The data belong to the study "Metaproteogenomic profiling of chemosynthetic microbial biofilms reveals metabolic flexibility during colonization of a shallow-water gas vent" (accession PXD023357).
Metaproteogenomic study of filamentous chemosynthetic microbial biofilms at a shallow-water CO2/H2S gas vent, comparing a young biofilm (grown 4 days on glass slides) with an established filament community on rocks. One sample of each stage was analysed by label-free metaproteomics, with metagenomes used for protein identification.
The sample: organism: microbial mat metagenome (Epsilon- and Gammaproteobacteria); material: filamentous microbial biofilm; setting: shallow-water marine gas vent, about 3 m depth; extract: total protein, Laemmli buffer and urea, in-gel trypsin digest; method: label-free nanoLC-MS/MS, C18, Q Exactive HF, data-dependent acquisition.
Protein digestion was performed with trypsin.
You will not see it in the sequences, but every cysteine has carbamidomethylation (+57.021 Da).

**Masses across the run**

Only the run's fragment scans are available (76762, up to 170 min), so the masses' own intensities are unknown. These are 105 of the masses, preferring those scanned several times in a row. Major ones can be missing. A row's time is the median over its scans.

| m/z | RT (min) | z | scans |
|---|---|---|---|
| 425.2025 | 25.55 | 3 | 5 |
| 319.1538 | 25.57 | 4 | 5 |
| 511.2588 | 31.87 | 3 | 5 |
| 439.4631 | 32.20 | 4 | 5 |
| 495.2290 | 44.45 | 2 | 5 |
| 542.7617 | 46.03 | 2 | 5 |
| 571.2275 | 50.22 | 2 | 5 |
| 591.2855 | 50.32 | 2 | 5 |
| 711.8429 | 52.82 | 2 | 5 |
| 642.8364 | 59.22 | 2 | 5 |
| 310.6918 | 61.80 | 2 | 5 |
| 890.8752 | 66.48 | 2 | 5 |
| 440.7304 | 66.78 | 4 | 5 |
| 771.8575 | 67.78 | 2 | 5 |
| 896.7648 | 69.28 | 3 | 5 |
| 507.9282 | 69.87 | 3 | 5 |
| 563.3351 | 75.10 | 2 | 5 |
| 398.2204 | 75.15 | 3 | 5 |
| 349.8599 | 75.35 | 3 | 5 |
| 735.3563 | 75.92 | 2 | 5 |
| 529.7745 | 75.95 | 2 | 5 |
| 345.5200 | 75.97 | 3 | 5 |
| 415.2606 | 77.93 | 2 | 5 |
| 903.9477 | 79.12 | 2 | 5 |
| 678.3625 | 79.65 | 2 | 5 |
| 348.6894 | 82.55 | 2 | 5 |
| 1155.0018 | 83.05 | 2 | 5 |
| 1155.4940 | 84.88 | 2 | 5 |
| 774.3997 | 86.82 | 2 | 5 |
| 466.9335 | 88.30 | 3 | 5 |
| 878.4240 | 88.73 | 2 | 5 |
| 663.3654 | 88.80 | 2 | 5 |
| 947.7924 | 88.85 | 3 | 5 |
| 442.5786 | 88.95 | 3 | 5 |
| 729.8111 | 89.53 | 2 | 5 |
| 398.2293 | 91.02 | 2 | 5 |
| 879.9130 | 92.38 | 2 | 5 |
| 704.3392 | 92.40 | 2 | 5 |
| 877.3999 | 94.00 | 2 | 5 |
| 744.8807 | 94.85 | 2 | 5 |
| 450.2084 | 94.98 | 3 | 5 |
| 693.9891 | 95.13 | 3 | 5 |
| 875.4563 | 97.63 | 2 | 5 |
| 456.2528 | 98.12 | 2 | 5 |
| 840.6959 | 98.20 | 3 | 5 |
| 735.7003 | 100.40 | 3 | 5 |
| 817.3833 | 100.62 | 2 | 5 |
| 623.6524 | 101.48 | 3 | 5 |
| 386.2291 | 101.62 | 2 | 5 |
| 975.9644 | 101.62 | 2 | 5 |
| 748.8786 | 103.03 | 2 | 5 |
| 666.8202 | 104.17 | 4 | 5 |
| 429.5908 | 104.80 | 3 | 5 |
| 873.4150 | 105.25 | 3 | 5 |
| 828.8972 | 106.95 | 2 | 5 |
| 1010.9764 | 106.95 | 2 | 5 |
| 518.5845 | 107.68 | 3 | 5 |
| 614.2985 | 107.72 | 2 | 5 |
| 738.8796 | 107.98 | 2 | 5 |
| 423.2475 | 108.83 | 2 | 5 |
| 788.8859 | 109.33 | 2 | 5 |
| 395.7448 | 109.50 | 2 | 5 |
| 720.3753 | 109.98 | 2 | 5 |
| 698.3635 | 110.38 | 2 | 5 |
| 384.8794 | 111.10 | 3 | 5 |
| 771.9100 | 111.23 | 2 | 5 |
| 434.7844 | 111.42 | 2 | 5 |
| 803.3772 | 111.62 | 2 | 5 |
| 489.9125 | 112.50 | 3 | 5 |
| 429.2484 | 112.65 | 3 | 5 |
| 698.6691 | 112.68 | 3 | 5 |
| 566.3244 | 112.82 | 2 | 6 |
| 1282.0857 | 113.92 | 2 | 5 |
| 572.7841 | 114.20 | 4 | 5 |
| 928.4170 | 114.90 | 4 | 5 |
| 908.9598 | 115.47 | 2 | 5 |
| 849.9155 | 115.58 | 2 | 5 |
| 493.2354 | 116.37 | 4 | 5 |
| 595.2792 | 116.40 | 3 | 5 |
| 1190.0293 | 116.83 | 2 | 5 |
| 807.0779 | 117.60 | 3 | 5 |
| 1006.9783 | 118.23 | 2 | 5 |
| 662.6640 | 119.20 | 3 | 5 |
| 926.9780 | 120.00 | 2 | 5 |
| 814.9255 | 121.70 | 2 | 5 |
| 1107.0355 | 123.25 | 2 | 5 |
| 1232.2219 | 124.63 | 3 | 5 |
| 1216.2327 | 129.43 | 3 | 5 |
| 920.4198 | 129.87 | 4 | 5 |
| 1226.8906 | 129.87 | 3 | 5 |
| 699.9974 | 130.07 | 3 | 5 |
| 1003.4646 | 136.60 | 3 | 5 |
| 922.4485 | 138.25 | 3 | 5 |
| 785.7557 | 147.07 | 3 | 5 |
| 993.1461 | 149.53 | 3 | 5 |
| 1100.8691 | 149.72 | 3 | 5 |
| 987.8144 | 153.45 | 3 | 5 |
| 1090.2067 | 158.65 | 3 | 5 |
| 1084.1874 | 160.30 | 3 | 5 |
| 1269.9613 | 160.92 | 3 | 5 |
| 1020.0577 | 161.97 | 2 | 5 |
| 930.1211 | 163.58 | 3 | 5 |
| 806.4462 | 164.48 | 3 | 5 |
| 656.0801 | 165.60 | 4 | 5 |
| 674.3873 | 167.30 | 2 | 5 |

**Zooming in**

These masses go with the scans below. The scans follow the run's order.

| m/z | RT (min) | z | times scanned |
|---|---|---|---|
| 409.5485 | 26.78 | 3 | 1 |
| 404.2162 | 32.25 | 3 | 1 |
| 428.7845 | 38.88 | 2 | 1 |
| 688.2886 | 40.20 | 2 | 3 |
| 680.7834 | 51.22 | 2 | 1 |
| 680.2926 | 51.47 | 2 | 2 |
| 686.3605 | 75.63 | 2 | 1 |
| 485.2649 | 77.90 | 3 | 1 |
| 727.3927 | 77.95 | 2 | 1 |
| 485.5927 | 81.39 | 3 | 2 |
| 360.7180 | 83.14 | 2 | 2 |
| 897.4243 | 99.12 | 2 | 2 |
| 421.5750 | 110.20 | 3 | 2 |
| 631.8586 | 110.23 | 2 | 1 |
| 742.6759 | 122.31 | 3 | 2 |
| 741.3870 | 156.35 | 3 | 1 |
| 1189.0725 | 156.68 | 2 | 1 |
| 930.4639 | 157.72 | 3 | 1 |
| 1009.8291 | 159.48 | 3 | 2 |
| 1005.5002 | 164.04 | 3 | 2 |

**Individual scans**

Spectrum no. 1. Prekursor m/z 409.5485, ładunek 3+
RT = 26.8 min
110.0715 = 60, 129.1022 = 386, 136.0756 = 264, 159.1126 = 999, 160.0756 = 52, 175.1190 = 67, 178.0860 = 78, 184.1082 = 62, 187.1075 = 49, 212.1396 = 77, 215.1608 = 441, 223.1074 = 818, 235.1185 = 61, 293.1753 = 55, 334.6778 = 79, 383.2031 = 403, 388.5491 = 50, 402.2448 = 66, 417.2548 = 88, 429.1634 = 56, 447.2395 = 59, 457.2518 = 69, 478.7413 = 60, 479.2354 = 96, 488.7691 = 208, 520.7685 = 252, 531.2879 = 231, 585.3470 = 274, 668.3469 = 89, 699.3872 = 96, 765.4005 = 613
Matches: {"SVM(+15.99)KPHEVQR": "very high"}
Peak labels: 159.1126 is a2+, 223.1074 is b4-NH3++, 765.4005 is y6+, 383.2031 is y6++, 520.7685 is y8++, 531.2879 is y4+, 488.7691 is y8-CH4SO++, 668.3469 is y5+, 334.6778 is y5++, 175.1190 is y1+, 402.2448 is y3+, 235.1185 is int. PH, 110.0715 is immonium H, 187.1075 is b2+

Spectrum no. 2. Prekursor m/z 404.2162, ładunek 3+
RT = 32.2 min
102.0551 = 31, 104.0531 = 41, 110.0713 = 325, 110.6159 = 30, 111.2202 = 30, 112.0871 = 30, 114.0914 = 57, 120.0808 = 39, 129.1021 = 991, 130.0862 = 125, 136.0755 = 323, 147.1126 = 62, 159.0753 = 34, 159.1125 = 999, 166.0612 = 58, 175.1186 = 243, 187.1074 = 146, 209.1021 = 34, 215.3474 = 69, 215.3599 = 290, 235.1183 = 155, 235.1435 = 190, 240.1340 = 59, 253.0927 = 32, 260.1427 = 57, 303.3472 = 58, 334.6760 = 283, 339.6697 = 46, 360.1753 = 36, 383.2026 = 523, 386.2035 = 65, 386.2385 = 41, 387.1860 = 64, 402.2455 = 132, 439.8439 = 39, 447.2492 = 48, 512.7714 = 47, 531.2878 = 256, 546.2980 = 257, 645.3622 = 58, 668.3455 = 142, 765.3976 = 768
Relative to scan 1, this peptide measures about 16.00 Da lighter. The peaks in common include that scan's b2+, y1+, y3+, y4+, y5+, y5++, y6+ and y6++. Shifted by that mass, divided by the ion's charge: scan 1's y8++ to 512.7714.
Matches: {"SVMKPHEVQR": "very high"}
Peak labels: 159.1125 is a2+, 765.3976 is y6+, 383.2026 is y6++, 110.0713 is immonium H, 334.6760 is y5++, 531.2878 is y4+, 175.1186 is y1+, 235.1183 is int. PH, 187.1074 is b2+, 668.3455 is y5+, 402.2455 is y3+, 260.1427 is int. MK, 447.2492 is y7++, 512.7714 is y8++, 104.0531 is immonium M, 102.0551 is immonium E, 112.0871 is immonium R-NH3

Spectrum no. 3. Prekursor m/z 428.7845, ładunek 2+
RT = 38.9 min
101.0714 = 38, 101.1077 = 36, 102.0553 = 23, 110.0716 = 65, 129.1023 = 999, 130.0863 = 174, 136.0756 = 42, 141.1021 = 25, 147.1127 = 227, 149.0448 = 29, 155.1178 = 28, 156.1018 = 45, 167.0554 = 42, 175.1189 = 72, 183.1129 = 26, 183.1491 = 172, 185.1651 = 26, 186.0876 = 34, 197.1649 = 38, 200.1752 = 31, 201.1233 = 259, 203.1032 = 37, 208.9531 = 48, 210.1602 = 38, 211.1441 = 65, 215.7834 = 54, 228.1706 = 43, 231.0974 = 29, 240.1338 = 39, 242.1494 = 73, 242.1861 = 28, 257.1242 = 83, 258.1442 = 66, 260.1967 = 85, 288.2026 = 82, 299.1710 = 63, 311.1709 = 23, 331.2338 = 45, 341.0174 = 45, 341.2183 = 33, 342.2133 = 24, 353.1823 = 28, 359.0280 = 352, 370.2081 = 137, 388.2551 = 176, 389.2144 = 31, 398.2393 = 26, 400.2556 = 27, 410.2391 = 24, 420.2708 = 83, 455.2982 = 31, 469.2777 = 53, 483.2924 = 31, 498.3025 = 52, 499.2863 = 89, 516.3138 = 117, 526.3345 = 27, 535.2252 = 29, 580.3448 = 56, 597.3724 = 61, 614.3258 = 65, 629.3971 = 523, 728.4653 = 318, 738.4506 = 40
Matches: {"KVIQGALK": "very high"}
Peak labels: 129.1023 is y1-H2O+, 629.3971 is y6+, 728.4653 is y7+, 147.1127 is y1+, 388.2551 is y4+, 130.0863 is y1-NH3+, 370.2081 is int. IQGA, 516.3138 is y5+, 499.2863 is y5-NH3+, 260.1967 is y2+, 257.1242 is int. QGA, 420.2708 is p-NH3++, 242.1494 is int. GAL, 211.1441 is b2-NH3+, 299.1710 is int. IQG, 597.3724 is b6+, 580.3448 is b6-NH3+, 331.2338 is y3+, 228.1706 is b2+, 101.0714 is immonium Q, 210.1602 is b2-H2O+, 101.1077 is a1+, 341.2183 is int. VIQ, 200.1752 is a2+, 242.1861 is y2-H2O+, 526.3345 is b5+, 398.2393 is int. VIQG

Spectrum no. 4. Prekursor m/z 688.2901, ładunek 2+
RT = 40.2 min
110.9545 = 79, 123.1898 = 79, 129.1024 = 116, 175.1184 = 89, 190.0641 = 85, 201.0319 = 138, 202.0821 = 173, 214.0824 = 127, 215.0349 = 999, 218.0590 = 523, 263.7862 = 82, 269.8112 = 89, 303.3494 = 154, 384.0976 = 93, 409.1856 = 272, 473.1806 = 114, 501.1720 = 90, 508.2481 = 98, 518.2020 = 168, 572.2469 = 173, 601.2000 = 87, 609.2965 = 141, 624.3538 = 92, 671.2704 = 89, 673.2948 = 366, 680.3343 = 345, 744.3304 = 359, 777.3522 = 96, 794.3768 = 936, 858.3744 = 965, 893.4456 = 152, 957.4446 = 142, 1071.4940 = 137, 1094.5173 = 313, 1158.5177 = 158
Matches: {"GCSNVNATYSM(+15.99)R": "very high"}
Peak labels: 858.3744 is y7+, 794.3768 is y7-CH4SO+, 218.0590 is b2+, 673.2948 is y5+, 744.3304 is y6+, 680.3343 is y6-CH4SO+, 1094.5173 is y10-CH4SO+, 409.1856 is y3+, 202.0821 is int. SN, 572.2469 is y4+, 518.2020 is b5+, 1158.5177 is y10+, 893.4456 is y8-CH4SO+, 957.4446 is y8+, 609.2965 is y5-CH4SO+, 1071.4940 is y9+, 508.2481 is y4-CH4SO+, 501.1720 is b5-NH3+, 175.1184 is y1+, 190.0641 is a2+

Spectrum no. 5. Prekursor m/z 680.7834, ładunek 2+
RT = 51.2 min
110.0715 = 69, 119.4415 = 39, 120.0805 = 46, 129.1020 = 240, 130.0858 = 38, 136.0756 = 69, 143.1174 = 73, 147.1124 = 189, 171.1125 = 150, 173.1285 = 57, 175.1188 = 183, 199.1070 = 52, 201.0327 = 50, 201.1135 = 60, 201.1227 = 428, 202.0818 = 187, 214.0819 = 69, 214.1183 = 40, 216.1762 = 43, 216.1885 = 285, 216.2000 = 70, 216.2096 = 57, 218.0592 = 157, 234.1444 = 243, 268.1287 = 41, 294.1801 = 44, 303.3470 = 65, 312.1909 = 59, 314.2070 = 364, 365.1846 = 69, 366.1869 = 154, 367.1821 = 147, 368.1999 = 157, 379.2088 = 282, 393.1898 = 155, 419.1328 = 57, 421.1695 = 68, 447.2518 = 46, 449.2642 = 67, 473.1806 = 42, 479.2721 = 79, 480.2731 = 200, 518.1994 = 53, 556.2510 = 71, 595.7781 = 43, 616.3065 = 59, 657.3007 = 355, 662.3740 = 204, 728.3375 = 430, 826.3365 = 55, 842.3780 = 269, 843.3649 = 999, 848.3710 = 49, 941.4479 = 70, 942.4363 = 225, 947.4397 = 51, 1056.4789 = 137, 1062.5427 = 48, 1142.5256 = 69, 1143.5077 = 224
Relative to scan 4, this peptide measures about 15.01 Da lighter. Recurring here: scan 4's b2+, b5+ and y1+. Shifted by that mass: that scan's y7+ to 843.3649, y8+ to 942.4363, y9+ to 1056.4789, y10+ to 1143.5077.
Matches: {"GCSNVN(+0.98)ATYSMR": "very high"}
Peak labels: 843.3649 is y7+, 728.3375 is y6+, 657.3007 is y5+, 942.4363 is y8+, 1143.5077 is y10+, 175.1188 is y1+, 218.0592 is b2+, 393.1898 is y3+, 1056.4789 is y9+, 556.2510 is y4+, 136.0756 is immonium Y, 419.1328 is b4+, 826.3365 is y7-NH3+, 518.1994 is b5+

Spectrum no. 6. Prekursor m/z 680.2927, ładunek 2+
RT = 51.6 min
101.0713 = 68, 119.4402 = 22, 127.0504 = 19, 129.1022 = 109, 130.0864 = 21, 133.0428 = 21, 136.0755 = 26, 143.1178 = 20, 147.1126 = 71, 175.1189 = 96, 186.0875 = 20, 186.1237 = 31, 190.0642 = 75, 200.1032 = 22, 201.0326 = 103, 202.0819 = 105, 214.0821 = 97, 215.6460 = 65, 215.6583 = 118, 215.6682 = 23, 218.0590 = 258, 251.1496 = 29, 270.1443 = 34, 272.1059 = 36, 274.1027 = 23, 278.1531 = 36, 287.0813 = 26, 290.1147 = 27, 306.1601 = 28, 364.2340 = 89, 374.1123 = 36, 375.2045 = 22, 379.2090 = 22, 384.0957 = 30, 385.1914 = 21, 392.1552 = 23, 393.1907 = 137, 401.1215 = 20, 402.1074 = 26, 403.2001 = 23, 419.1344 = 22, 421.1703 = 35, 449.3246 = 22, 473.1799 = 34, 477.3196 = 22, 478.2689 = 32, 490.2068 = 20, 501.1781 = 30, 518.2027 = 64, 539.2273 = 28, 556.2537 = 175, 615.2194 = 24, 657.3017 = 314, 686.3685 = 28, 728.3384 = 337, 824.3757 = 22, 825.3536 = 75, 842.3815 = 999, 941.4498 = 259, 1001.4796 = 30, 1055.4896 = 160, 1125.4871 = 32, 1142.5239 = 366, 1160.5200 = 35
Compared with scan 5, this peptide measures about 0.98 Da lighter. Recurring here: that scan's b2+, b4+, b5+, y1+, y3+, y4+, y5+ and y6+. Shifted by that mass: scan 5's y7+ to 842.3815, y8+ to 941.4498, y9+ to 1055.4896, y10+ to 1142.5239.
Matches: {"GCSNVNATYSMR": "very high"}
Peak labels: 842.3815 is y7+, 1142.5239 is y10+, 728.3384 is y6+, 657.3017 is y5+, 941.4498 is y8+, 218.0590 is b2+, 556.2537 is y4+, 1055.4896 is y9+, 393.1907 is y3+, 202.0819 is int. SN, 175.1189 is y1+, 190.0642 is a2+, 825.3536 is y7-NH3+, 518.2027 is b5+, 501.1781 is b5-NH3+, 539.2273 is y4-NH3+, 306.1601 is y2+, 402.1074 is b4-NH3+, 287.0813 is b3-H2O+, 136.0755 is immonium Y, 615.2194 is b6-NH3+, 824.3757 is y7-H2O+, 419.1344 is b4+, 133.0428 is immonium C(cam), 490.2068 is a5+, 401.1215 is b4-H2O+, 186.0875 is int. NA

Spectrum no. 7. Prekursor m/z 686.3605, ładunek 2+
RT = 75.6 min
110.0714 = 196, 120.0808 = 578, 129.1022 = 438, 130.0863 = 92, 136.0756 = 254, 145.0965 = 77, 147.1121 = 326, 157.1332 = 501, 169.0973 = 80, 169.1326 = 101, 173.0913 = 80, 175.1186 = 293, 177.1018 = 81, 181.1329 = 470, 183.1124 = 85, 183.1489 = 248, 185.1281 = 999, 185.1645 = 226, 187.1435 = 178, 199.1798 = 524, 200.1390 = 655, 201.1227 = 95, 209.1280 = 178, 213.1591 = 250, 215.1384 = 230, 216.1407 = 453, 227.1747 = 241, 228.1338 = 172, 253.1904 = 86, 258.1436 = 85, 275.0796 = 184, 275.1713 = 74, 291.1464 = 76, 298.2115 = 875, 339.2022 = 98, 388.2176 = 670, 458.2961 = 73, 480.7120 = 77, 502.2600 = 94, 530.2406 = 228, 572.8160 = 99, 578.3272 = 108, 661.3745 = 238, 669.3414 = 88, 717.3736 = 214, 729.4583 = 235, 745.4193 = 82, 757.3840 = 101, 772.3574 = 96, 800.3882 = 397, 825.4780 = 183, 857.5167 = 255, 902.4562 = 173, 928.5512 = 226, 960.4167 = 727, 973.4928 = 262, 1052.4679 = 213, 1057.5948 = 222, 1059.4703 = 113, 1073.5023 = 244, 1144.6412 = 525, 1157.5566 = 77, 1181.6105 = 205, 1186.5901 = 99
Matches: {"AILICNPSNPSGK selected as M+1": "very high"}
Peak labels: 185.1281 is b2+, 298.2115 is b3+, 960.4167 is y9+, 388.2176 is y4+, 157.1332 is a2+, 129.1022 is y1-H2O+, 800.3882 is y8+, 147.1121 is y1+, 1073.5023 is y10+, 1186.5901 is y11+, 502.2600 is y5+, 130.0863 is y1-NH3+, 480.7120 is y9++

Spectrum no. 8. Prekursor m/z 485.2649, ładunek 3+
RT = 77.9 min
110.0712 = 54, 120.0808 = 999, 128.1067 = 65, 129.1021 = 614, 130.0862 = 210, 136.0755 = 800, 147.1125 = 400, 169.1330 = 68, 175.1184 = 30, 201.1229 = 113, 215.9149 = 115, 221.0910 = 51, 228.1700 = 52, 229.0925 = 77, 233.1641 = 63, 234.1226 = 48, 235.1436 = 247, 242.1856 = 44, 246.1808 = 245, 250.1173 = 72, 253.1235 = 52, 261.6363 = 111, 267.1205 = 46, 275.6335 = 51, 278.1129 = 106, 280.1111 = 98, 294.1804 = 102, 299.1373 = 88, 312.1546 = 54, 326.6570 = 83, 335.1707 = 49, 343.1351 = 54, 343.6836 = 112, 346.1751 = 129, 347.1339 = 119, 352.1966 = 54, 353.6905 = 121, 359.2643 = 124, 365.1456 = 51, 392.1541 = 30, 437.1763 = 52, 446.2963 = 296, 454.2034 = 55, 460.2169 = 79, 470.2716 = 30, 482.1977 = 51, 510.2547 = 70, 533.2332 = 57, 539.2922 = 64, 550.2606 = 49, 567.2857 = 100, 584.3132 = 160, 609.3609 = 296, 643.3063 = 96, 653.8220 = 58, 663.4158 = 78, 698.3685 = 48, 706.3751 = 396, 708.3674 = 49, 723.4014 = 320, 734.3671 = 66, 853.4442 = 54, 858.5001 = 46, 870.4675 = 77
Matches: {"IKNNNFNYSLVK": "very high"}
Peak labels: 120.0808 is immonium F, 136.0755 is immonium Y, 129.1021 is y1-H2O+, 147.1125 is y1+, 706.3751 is y6-NH3+, 723.4014 is y6+, 446.2963 is y4+, 609.3609 is y5+, 246.1808 is y2+, 130.0862 is y1-NH3+, 584.3132 is b5+, 359.2643 is y3+, 353.6905 is y6-NH3++, 347.1339 is int. NYS-H2O, 201.1229 is int. SL, 278.1129 is int. NY, 567.2857 is b5-NH3+, 229.0925 is int. NN, 870.4675 is y7+, 250.1173 is int. NY-CO, 343.1351 is int. NNN, 853.4442 is y7-NH3+, 228.1700 is y2-H2O+, 365.1456 is int. NYS, 242.1856 is b2+, 470.2716 is b4+

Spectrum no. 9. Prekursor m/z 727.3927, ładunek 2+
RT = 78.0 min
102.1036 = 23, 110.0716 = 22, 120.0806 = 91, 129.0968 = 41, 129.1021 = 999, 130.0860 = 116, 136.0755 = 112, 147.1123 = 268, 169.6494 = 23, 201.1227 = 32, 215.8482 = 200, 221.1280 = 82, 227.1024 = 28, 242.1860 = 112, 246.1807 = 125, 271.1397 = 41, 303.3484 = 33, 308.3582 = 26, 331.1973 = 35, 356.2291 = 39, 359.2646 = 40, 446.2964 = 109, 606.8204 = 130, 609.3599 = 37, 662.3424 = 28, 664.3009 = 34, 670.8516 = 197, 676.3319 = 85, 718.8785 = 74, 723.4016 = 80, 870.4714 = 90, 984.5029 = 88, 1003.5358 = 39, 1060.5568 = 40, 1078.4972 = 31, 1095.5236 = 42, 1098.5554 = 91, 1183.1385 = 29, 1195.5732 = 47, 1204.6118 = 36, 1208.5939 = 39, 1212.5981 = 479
Same neutral mass as scan 8, in a different charge state and at about the same time. The peaks in common include scan 8's b2+, y1+, y2+, y3+, y4+, y5+, y6+ and y7+.
Matches: {"IKNNNFNYSLVK": "very high"}
Peak labels: 129.1021 is y1-H2O+, 1212.5981 is y10+, 147.1123 is y1+, 670.8516 is y11++, 246.1807 is y2+, 130.0860 is y1-NH3+, 136.0755 is immonium Y, 242.1860 is b2+, 446.2964 is y4+, 120.0806 is immonium F, 1098.5554 is y9+, 870.4714 is y7+, 723.4016 is y6+, 718.8785 is p-NH3++, 1195.5732 is y10-NH3+, 1095.5236 is b9+, 359.2646 is y3+, 356.2291 is b3+, 1208.5939 is b10+, 609.3599 is y5+, 201.1227 is int. SL, 1078.4972 is b9-NH3+, 662.3424 is y11-NH3++

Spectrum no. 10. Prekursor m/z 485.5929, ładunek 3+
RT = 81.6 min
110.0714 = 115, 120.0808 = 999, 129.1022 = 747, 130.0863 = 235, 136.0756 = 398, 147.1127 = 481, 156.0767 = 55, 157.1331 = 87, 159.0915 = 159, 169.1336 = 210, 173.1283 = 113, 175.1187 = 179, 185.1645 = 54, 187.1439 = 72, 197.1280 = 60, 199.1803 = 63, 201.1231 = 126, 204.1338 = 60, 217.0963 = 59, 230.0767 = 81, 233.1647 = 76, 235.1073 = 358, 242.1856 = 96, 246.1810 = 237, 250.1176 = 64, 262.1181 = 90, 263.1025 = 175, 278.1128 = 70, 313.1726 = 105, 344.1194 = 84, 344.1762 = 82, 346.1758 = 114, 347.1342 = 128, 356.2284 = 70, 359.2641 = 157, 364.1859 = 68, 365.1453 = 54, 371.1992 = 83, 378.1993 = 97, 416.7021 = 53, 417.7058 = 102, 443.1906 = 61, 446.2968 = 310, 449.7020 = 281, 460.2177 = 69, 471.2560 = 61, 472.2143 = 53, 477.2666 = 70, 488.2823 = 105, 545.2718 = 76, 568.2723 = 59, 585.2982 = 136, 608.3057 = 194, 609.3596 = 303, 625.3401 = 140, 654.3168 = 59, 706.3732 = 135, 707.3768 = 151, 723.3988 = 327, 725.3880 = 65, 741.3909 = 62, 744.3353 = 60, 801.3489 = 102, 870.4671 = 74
Compared with scan 8, the neutral mass is about 0.98 Da heavier. Recurring here: that scan's b2+, y1+, y2+, y3+, y4+, y5+, y6+ and y7+. Shifted by that mass: that scan's b4+ to 471.2560, b5+ to 585.2982.
Matches: {"IKNN(+0.98)NFNYSLVK": "moderate", "IKN(+0.98)NNFNYSLVK": "very low", "IKNNN(+0.98)FNYSLVK": "very low"}
Same sequence; the site is what is uncertain.
Peak labels, assuming the first: 120.0808 is immonium F, 129.1022 is y1-H2O+, 147.1127 is y1+, 136.0756 is immonium Y, 723.3988 is y6+, 446.2968 is y4+, 609.3596 is y5+, 246.1810 is y2+, 130.0863 is y1-NH3+, 359.2641 is y3+, 585.2982 is b5+, 706.3732 is y6-NH3+, 347.1342 is int. NYS-H2O, 201.1231 is int. SL, 346.1758 is int. YSL-H2O, 173.1283 is int. SL-CO, 242.1856 is b2+, 262.1181 is int. NF, 344.1194 is int. NN(+0.98)N, 230.0767 is int. NN(+0.98), 870.4671 is y7+, 356.2284 is b3+, 278.1128 is int. NY, 364.1859 is int. YSL, 250.1176 is int. NY-CO, 471.2560 is b4+, 568.2723 is b5-NH3+, 365.1453 is int. NYS, 472.2143 is int. KNN(+0.98)N

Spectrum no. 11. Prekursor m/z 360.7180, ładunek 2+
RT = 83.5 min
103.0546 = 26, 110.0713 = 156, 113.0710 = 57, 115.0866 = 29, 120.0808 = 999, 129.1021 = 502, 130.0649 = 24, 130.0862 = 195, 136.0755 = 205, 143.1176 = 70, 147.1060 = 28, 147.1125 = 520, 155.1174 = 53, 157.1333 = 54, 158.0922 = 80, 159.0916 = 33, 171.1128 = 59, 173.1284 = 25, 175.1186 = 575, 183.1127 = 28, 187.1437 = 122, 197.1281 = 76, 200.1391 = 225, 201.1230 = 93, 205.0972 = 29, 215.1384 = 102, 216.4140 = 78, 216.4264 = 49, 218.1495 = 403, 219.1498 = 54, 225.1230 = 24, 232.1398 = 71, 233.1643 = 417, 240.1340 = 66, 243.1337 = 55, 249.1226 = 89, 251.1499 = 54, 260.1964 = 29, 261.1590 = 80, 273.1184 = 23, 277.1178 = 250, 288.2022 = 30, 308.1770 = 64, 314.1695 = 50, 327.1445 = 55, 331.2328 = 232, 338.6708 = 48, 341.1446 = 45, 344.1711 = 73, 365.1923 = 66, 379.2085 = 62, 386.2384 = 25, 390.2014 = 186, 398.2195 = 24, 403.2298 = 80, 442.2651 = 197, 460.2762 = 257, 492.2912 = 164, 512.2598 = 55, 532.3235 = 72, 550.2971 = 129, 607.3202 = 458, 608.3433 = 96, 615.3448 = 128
Matches: no reliable match

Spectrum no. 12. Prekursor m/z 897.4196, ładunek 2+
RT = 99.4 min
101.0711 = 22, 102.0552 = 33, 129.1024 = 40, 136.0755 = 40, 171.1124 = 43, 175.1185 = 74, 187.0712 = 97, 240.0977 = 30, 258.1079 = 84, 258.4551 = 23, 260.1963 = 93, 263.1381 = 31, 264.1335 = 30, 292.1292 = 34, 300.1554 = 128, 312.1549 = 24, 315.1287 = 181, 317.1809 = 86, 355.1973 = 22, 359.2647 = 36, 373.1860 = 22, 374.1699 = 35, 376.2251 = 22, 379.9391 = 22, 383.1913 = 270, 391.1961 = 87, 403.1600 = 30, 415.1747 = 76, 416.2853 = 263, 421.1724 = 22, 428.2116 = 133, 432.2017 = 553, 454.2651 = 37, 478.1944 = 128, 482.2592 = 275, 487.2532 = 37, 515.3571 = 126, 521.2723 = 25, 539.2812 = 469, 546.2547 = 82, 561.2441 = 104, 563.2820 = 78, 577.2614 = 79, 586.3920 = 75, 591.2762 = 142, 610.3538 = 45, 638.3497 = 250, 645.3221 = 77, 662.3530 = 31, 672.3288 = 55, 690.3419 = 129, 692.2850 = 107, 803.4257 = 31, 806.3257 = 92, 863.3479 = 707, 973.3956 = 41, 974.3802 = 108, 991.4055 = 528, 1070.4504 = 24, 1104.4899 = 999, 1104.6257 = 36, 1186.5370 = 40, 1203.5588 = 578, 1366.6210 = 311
Matches: unassigned

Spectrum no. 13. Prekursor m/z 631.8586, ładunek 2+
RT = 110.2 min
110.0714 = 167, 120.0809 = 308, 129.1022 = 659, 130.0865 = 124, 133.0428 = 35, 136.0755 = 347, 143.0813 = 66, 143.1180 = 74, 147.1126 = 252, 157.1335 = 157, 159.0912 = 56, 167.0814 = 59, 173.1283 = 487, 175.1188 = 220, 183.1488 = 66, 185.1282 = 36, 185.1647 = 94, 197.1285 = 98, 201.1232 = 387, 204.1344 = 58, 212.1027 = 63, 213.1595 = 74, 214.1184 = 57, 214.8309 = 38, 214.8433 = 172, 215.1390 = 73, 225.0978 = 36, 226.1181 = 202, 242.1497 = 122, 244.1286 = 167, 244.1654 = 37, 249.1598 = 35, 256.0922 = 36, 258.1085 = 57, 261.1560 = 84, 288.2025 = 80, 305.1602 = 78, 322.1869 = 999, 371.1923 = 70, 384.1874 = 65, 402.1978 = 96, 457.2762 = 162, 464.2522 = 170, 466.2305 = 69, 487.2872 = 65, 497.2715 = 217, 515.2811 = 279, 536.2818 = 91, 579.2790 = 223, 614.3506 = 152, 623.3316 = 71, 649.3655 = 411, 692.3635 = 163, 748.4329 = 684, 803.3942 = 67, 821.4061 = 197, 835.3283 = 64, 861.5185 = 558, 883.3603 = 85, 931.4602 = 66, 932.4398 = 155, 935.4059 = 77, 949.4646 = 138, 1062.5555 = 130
Matches: {"ASDKLVLVDFR": "very high"}
Peak labels: 322.1869 is y2+, 748.4329 is y6+, 861.5185 is y7+, 649.3655 is y5+, 120.0809 is immonium F, 515.2811 is b5+, 175.1188 is y1+, 497.2715 is b5-H2O+, 614.3506 is b6+, 402.1978 is b4+, 536.2818 is y4+, 305.1602 is y2-NH3+, 487.2872 is a5+, 384.1874 is b4-H2O+, 256.0922 is b3-H2O+

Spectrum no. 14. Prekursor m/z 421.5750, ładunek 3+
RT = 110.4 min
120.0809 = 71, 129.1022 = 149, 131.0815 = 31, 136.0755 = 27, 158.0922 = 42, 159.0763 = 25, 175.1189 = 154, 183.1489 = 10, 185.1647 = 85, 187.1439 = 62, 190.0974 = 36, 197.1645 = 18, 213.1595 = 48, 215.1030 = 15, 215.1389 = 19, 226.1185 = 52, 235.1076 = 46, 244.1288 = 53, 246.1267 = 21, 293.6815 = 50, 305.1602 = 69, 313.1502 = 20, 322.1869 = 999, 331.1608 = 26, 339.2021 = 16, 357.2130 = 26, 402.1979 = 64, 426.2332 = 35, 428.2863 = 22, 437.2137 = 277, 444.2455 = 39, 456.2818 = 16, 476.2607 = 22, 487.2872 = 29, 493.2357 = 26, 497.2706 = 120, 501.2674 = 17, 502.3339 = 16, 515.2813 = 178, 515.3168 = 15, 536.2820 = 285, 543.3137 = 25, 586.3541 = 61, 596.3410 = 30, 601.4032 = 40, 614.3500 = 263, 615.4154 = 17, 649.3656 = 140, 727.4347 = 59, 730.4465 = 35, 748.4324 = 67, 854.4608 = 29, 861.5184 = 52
The same neutral mass as scan 13, in a different charge state and at about the same time. Shared peaks include scan 13's b5+, b6+, y1+, y2+, y4+, y5+, y6+ and y7+.
Matches: {"ASDKLVLVDFR": "very high"}
Peak labels: 322.1869 is y2+, 536.2820 is y4+, 437.2137 is y3+, 614.3500 is b6+, 515.2813 is b5+, 175.1189 is y1+, 649.3656 is y5+, 497.2706 is b5-H2O+, 185.1647 is int. LV-CO, 120.0809 is immonium F, 305.1602 is y2-NH3+, 748.4324 is y6+, 402.1979 is b4+, 586.3541 is a6+, 727.4347 is b7+, 244.1288 is int. DK, 861.5184 is y7+, 213.1595 is int. LV, 158.0922 is y1-NH3+, 444.2455 is int. SDKL, 131.0815 is a2+, 596.3410 is y10++, 487.2872 is a5+, 331.1608 is int. SDK, 357.2130 is int. DKL, 159.0763 is b2+, 313.1502 is int. SDK-H2O, 456.2818 is int. DKLV, 215.1030 is int. VD

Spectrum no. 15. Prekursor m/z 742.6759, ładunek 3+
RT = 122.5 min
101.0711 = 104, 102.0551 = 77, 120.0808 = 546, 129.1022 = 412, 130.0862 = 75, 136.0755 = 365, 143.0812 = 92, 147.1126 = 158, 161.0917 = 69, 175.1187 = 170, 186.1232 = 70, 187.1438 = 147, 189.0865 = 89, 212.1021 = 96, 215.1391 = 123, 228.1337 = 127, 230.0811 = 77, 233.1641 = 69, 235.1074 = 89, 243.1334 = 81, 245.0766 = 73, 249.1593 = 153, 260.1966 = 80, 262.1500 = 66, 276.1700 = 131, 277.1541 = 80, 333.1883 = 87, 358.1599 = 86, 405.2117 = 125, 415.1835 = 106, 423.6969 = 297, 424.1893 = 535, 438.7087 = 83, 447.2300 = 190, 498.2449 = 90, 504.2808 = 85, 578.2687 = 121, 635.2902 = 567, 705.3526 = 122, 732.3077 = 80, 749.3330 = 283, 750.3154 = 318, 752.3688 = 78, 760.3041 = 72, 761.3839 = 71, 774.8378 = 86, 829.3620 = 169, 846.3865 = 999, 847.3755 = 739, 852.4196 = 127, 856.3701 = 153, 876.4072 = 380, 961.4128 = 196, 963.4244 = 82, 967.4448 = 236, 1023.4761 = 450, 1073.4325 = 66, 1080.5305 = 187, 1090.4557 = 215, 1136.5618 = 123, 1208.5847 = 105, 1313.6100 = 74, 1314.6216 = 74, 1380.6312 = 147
Matches: {"FKIDEQDFIEDPNGMNASR": "very high"}
Peak labels: 846.3865 is y8+, 635.2902 is y6+, 120.0808 is immonium F, 1023.4761 is b8+, 876.4072 is b7+, 423.6969 is y8++, 749.3330 is y7+, 1090.4557 is y10+, 961.4128 is y9+, 447.2300 is y4+, 175.1187 is y1+, 829.3620 is y8-NH3+, 1380.6312 is b11+, 276.1700 is b2+, 215.1391 is int. IE-CO, 1136.5618 is b9+, 578.2687 is y5+, 415.1835 is y8-NH3++, 101.0711 is immonium Q, 212.1021 is int. PN, 333.1883 is y3+, 358.1599 is int. IDE, 504.2808 is b4+, 438.7087 is b7++, 243.1334 is int. IE, 732.3077 is y7-NH3+, 102.0551 is immonium E, 245.0766 is int. DE, 761.3839 is b6+, 186.1232 is b3-H2O++, 262.1500 is y2+, 1073.4325 is y10-NH3+

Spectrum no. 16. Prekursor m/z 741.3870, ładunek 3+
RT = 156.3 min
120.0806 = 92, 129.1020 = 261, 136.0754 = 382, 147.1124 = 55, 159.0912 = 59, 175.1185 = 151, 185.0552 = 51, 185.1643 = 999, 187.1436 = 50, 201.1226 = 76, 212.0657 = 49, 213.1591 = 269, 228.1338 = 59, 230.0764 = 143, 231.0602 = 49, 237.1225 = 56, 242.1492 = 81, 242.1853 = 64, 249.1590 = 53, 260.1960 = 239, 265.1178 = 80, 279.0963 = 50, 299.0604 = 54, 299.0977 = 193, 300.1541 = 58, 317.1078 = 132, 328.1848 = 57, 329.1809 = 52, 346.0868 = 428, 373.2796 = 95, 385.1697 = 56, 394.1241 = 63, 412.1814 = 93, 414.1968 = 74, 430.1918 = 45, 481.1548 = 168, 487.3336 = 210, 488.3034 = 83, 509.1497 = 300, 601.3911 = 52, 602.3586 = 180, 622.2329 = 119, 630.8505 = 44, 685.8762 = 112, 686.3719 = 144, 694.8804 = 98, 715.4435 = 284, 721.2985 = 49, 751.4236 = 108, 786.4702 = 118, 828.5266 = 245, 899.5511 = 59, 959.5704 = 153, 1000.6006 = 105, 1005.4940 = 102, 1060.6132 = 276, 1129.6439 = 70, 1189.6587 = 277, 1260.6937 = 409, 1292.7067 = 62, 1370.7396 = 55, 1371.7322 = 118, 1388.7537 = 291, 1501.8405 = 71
Matches: {"LVDDDYIQAETMILDALKR": "very high"}
Peak labels: 185.1643 is a2+, 346.0868 is int. DDD, 1260.6937 is y11+, 136.0754 is immonium Y, 509.1497 is int. DDDY, 1388.7537 is y12+, 715.4435 is y6+, 1189.6587 is y10+, 1060.6132 is y9+, 213.1591 is b2+, 828.5266 is y7+, 487.3336 is y4+, 602.3586 is y5+, 959.5704 is y8+, 175.1185 is y1+, 686.3719 is y12-NH3++, 1371.7322 is y12-NH3+, 685.8762 is y12-H2O++, 751.4236 is y13++, 1005.4940 is y17++, 694.8804 is y12++, 242.1492 is int. IQ, 1501.8405 is y13+, 242.1853 is int. LK, 394.1241 is int. DDY, 300.1541 is int. LDA, 328.1848 is b3+, 1370.7396 is y12-H2O+, 279.0963 is int. DY, 231.0602 is int. DD, 721.2985 is b6+, 430.1918 is int. QAET, 630.8505 is y11++

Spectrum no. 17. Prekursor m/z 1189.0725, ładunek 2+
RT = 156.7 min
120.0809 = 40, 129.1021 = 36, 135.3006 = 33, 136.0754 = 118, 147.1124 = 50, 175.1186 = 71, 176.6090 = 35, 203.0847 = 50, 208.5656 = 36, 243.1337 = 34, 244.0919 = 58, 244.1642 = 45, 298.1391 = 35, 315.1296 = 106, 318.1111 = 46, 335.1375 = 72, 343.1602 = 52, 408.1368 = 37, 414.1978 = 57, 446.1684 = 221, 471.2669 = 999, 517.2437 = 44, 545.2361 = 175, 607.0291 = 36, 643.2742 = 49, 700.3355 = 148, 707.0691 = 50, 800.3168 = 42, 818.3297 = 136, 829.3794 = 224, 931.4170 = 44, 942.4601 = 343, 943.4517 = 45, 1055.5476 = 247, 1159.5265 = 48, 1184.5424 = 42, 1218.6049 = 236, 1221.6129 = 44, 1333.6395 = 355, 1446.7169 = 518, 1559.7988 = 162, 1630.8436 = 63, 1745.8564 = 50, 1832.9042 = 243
Matches: no reliable match

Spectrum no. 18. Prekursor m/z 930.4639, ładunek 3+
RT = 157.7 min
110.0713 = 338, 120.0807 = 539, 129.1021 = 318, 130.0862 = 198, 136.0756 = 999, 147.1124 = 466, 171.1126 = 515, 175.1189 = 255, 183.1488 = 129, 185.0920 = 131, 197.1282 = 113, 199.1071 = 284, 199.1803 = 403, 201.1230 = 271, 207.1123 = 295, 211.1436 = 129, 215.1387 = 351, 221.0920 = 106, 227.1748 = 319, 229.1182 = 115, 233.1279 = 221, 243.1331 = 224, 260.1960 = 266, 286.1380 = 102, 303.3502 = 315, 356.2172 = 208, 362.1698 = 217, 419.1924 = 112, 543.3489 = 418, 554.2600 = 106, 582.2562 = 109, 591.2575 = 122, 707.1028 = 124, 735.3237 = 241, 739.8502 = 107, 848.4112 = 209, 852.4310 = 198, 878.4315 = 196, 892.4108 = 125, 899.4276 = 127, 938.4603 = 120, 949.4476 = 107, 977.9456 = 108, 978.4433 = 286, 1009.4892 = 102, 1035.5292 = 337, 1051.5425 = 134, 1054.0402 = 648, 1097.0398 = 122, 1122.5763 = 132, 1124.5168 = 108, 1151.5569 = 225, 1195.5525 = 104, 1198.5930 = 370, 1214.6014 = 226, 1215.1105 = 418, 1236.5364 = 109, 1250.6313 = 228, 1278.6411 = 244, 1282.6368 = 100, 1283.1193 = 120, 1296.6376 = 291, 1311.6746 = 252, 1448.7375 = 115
Matches: {"TPYGYTPLETFAHLYYEEAPSVLK": "very high"}
Peak labels: 136.0756 is immonium Y, 1054.0402 is y18++, 120.0807 is immonium F, 171.1126 is a2+, 147.1124 is y1+, 1215.1105 is y21++ isotope, 543.3489 is y5+, 1198.5930 is y10+, 215.1387 is y4-NH3++, 110.0713 is immonium H, 1035.5292 is y9+, 129.1021 is y1-H2O+, 199.1071 is b2+, 260.1960 is y2+, 1311.6746 is y11+, 1214.6014 is y21++, 243.1331 is int. LE, 362.1698 is b3+, 130.0862 is y1-NH3+, 185.0920 is int. PS, 211.1436 is int. PL, 183.1488 is int. PL-CO, 1448.7375 is y12+, 419.1924 is b4+, 582.2562 is b5+, 739.8502 is b13++, 554.2600 is a5+, 221.0920 is int. YG

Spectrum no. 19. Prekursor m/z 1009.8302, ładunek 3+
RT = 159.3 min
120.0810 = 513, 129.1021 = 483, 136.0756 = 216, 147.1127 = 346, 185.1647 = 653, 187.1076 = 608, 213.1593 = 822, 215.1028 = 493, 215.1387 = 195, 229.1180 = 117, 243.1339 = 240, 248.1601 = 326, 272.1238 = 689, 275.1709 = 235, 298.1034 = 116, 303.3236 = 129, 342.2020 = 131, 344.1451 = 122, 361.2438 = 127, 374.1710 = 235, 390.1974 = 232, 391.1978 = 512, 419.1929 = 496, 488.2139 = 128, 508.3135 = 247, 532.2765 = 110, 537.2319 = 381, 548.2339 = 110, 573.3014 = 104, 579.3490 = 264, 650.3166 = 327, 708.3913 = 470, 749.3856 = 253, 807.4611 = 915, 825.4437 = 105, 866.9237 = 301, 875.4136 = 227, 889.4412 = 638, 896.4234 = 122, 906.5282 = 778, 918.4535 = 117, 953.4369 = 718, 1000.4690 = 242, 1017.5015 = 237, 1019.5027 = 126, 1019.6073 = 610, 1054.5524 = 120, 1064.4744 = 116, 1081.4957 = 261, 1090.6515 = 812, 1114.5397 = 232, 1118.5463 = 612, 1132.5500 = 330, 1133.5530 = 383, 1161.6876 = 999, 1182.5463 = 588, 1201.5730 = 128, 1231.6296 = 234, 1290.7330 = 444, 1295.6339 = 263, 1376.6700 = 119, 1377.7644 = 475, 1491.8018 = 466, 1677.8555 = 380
Matches: {"DVGFIDDLKEPFENLLTQGM(+15.99)VLM(+15.99)DGAK": "very high"}
Peak labels: 953.4369 is y9+, 272.1238 is b3+, 889.4412 is y9-CH4SO+, 1118.5463 is y11-CH4SO+, 187.1076 is a2+, 1182.5463 is y11+, 120.0810 is immonium F, 391.1978 is a4+, 419.1929 is b4+, 215.1028 is b2+, 129.1021 is y1-H2O+, 1133.5530 is b10+ isotope, 537.2319 is y5+, 147.1127 is y1+, 1132.5500 is b10+, 650.3166 is y6+, 866.9237 is b15++, 1295.6339 is y12+, 1081.4957 is y10+, 749.3856 is y7+, 1017.5015 is y10-CH4SO+, 374.1710 is int. EPF, 275.1709 is y3+, 1231.6296 is y12-CH4SO+, 390.1974 is y4+, 1114.5397 is b10-H2O+, 875.4136 is b8+, 488.2139 is int. PFEN, 896.4234 is y8+, 344.1451 is int. IDD, 1376.6700 is b12+, 1064.4744 is y10-NH3+, 532.2765 is b5+

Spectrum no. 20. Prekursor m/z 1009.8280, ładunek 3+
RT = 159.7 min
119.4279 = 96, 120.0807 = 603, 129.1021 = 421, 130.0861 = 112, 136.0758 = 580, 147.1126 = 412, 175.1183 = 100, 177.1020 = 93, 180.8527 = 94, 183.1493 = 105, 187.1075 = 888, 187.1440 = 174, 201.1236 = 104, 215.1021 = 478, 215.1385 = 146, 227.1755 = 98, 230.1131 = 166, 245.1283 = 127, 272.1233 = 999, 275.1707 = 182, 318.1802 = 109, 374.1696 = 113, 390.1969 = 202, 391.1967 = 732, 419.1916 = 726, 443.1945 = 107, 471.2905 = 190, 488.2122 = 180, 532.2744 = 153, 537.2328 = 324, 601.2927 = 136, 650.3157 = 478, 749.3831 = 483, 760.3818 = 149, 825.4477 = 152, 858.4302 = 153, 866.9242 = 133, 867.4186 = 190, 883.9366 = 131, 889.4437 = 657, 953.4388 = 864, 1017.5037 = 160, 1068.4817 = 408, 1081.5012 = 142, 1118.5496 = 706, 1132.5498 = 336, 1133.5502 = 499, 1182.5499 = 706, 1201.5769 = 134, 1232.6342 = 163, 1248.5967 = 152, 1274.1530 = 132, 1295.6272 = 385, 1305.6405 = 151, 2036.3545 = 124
The same precursor as scan 19 and at about the same time. The peaks in common include that scan's y4+, y5+, y6+, y7+, y9+, y10+, y11+ and y12+.
Matches: {"DVGFIDDLKEPFENLLTQGM(+15.99)VLM(+15.99)DGAK": "very high"}
Peak labels: 272.1233 is b3+, 187.1075 is a2+, 953.4388 is y9+, 391.1967 is a4+, 419.1916 is b4+, 1118.5496 is y11-CH4SO+, 1182.5499 is y11+, 889.4437 is y9-CH4SO+, 120.0807 is immonium F, 749.3831 is y7+, 650.3157 is y6+, 215.1021 is b2+, 129.1021 is y1-H2O+, 147.1126 is y1+, 1295.6272 is y12+, 1132.5498 is b10+, 537.2328 is y5+, 390.1969 is y4+, 867.4186 is b15++ isotope, 275.1707 is y3+, 488.2122 is int. PFEN, 187.1440 is int. LT-CO, 230.1131 is int. TQ, 1017.5037 is y10-CH4SO+, 532.2744 is b5+, 1248.5967 is y22++, 215.1385 is int. LT, 1081.5012 is y10+, 601.2927 is int. PFENL, 866.9242 is b15++, 245.1283 is int. PF, 374.1696 is int. EPF, 130.0861 is y1-NH3+, 318.1802 is int. GFI, 201.1236 is y2-NH3+, 227.1755 is int. LL

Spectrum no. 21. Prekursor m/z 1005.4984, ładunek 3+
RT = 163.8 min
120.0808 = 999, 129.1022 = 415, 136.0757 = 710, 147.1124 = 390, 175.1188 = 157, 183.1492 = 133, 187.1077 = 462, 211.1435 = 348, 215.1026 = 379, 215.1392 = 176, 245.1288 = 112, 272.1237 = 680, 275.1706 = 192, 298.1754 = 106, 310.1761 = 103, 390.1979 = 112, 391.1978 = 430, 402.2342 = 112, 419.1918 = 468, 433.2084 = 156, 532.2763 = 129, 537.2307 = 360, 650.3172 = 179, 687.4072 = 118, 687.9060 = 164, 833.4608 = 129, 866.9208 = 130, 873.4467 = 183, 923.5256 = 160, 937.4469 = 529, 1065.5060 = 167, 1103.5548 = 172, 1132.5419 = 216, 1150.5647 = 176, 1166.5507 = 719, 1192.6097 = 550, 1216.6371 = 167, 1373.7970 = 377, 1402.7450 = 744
Matches: {"DVGFIDDLKEPFENLLTQGMVLM(+15.99)DGAK selected as M+3": "very high"}
Peak labels: 120.0808 is immonium F, 1166.5507 is y11+, 272.1237 is b3+, 937.4469 is y9+, 419.1918 is b4+, 187.1077 is a2+, 391.1978 is a4+, 129.1022 is y1-H2O+, 147.1124 is y1+, 215.1026 is b2+, 537.2307 is y5+, 1132.5419 is b10+, 275.1706 is y3+, 873.4467 is y9-CH4SO+, 650.3172 is y6+, 215.1392 is int. LT, 1065.5060 is y10+, 433.2084 is int. GFID, 866.9208 is b15++, 532.2763 is b5+, 245.1288 is int. PF, 390.1979 is y4+

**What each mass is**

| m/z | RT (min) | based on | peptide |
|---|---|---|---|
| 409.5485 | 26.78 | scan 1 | SVM(+15.99)KPHEVQR |
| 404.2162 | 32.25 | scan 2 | SVMKPHEVQR |
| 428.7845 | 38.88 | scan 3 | KVIQGALK |
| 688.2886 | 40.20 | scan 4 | GCSNVNATYSM(+15.99)R |
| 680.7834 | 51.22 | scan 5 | GCSNVN(+0.98)ATYSMR |
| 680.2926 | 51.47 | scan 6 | GCSNVNATYSMR |
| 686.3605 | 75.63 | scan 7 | AILICNPSNPSGK selected as M+1 |
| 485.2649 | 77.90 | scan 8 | IKNNNFNYSLVK |
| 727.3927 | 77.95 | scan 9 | IKNNNFNYSLVK |
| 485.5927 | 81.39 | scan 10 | IKNN(+0.98)NFNYSLVK (site uncertain) |
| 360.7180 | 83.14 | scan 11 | unknown |
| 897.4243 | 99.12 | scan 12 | unknown |
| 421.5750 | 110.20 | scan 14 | ASDKLVLVDFR |
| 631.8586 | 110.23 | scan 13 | ASDKLVLVDFR |
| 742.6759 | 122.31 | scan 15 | FKIDEQDFIEDPNGMNASR |
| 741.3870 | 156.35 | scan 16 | LVDDDYIQAETMILDALKR |
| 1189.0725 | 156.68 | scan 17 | unknown |
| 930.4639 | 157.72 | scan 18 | TPYGYTPLETFAHLYYEEAPSVLK |
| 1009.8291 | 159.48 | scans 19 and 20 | DVGFIDDLKEPFENLLTQGM(+15.99)VLM(+15.99)DGAK |
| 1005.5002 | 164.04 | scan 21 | DVGFIDDLKEPFENLLTQGMVLM(+15.99)DGAK selected as M+3 |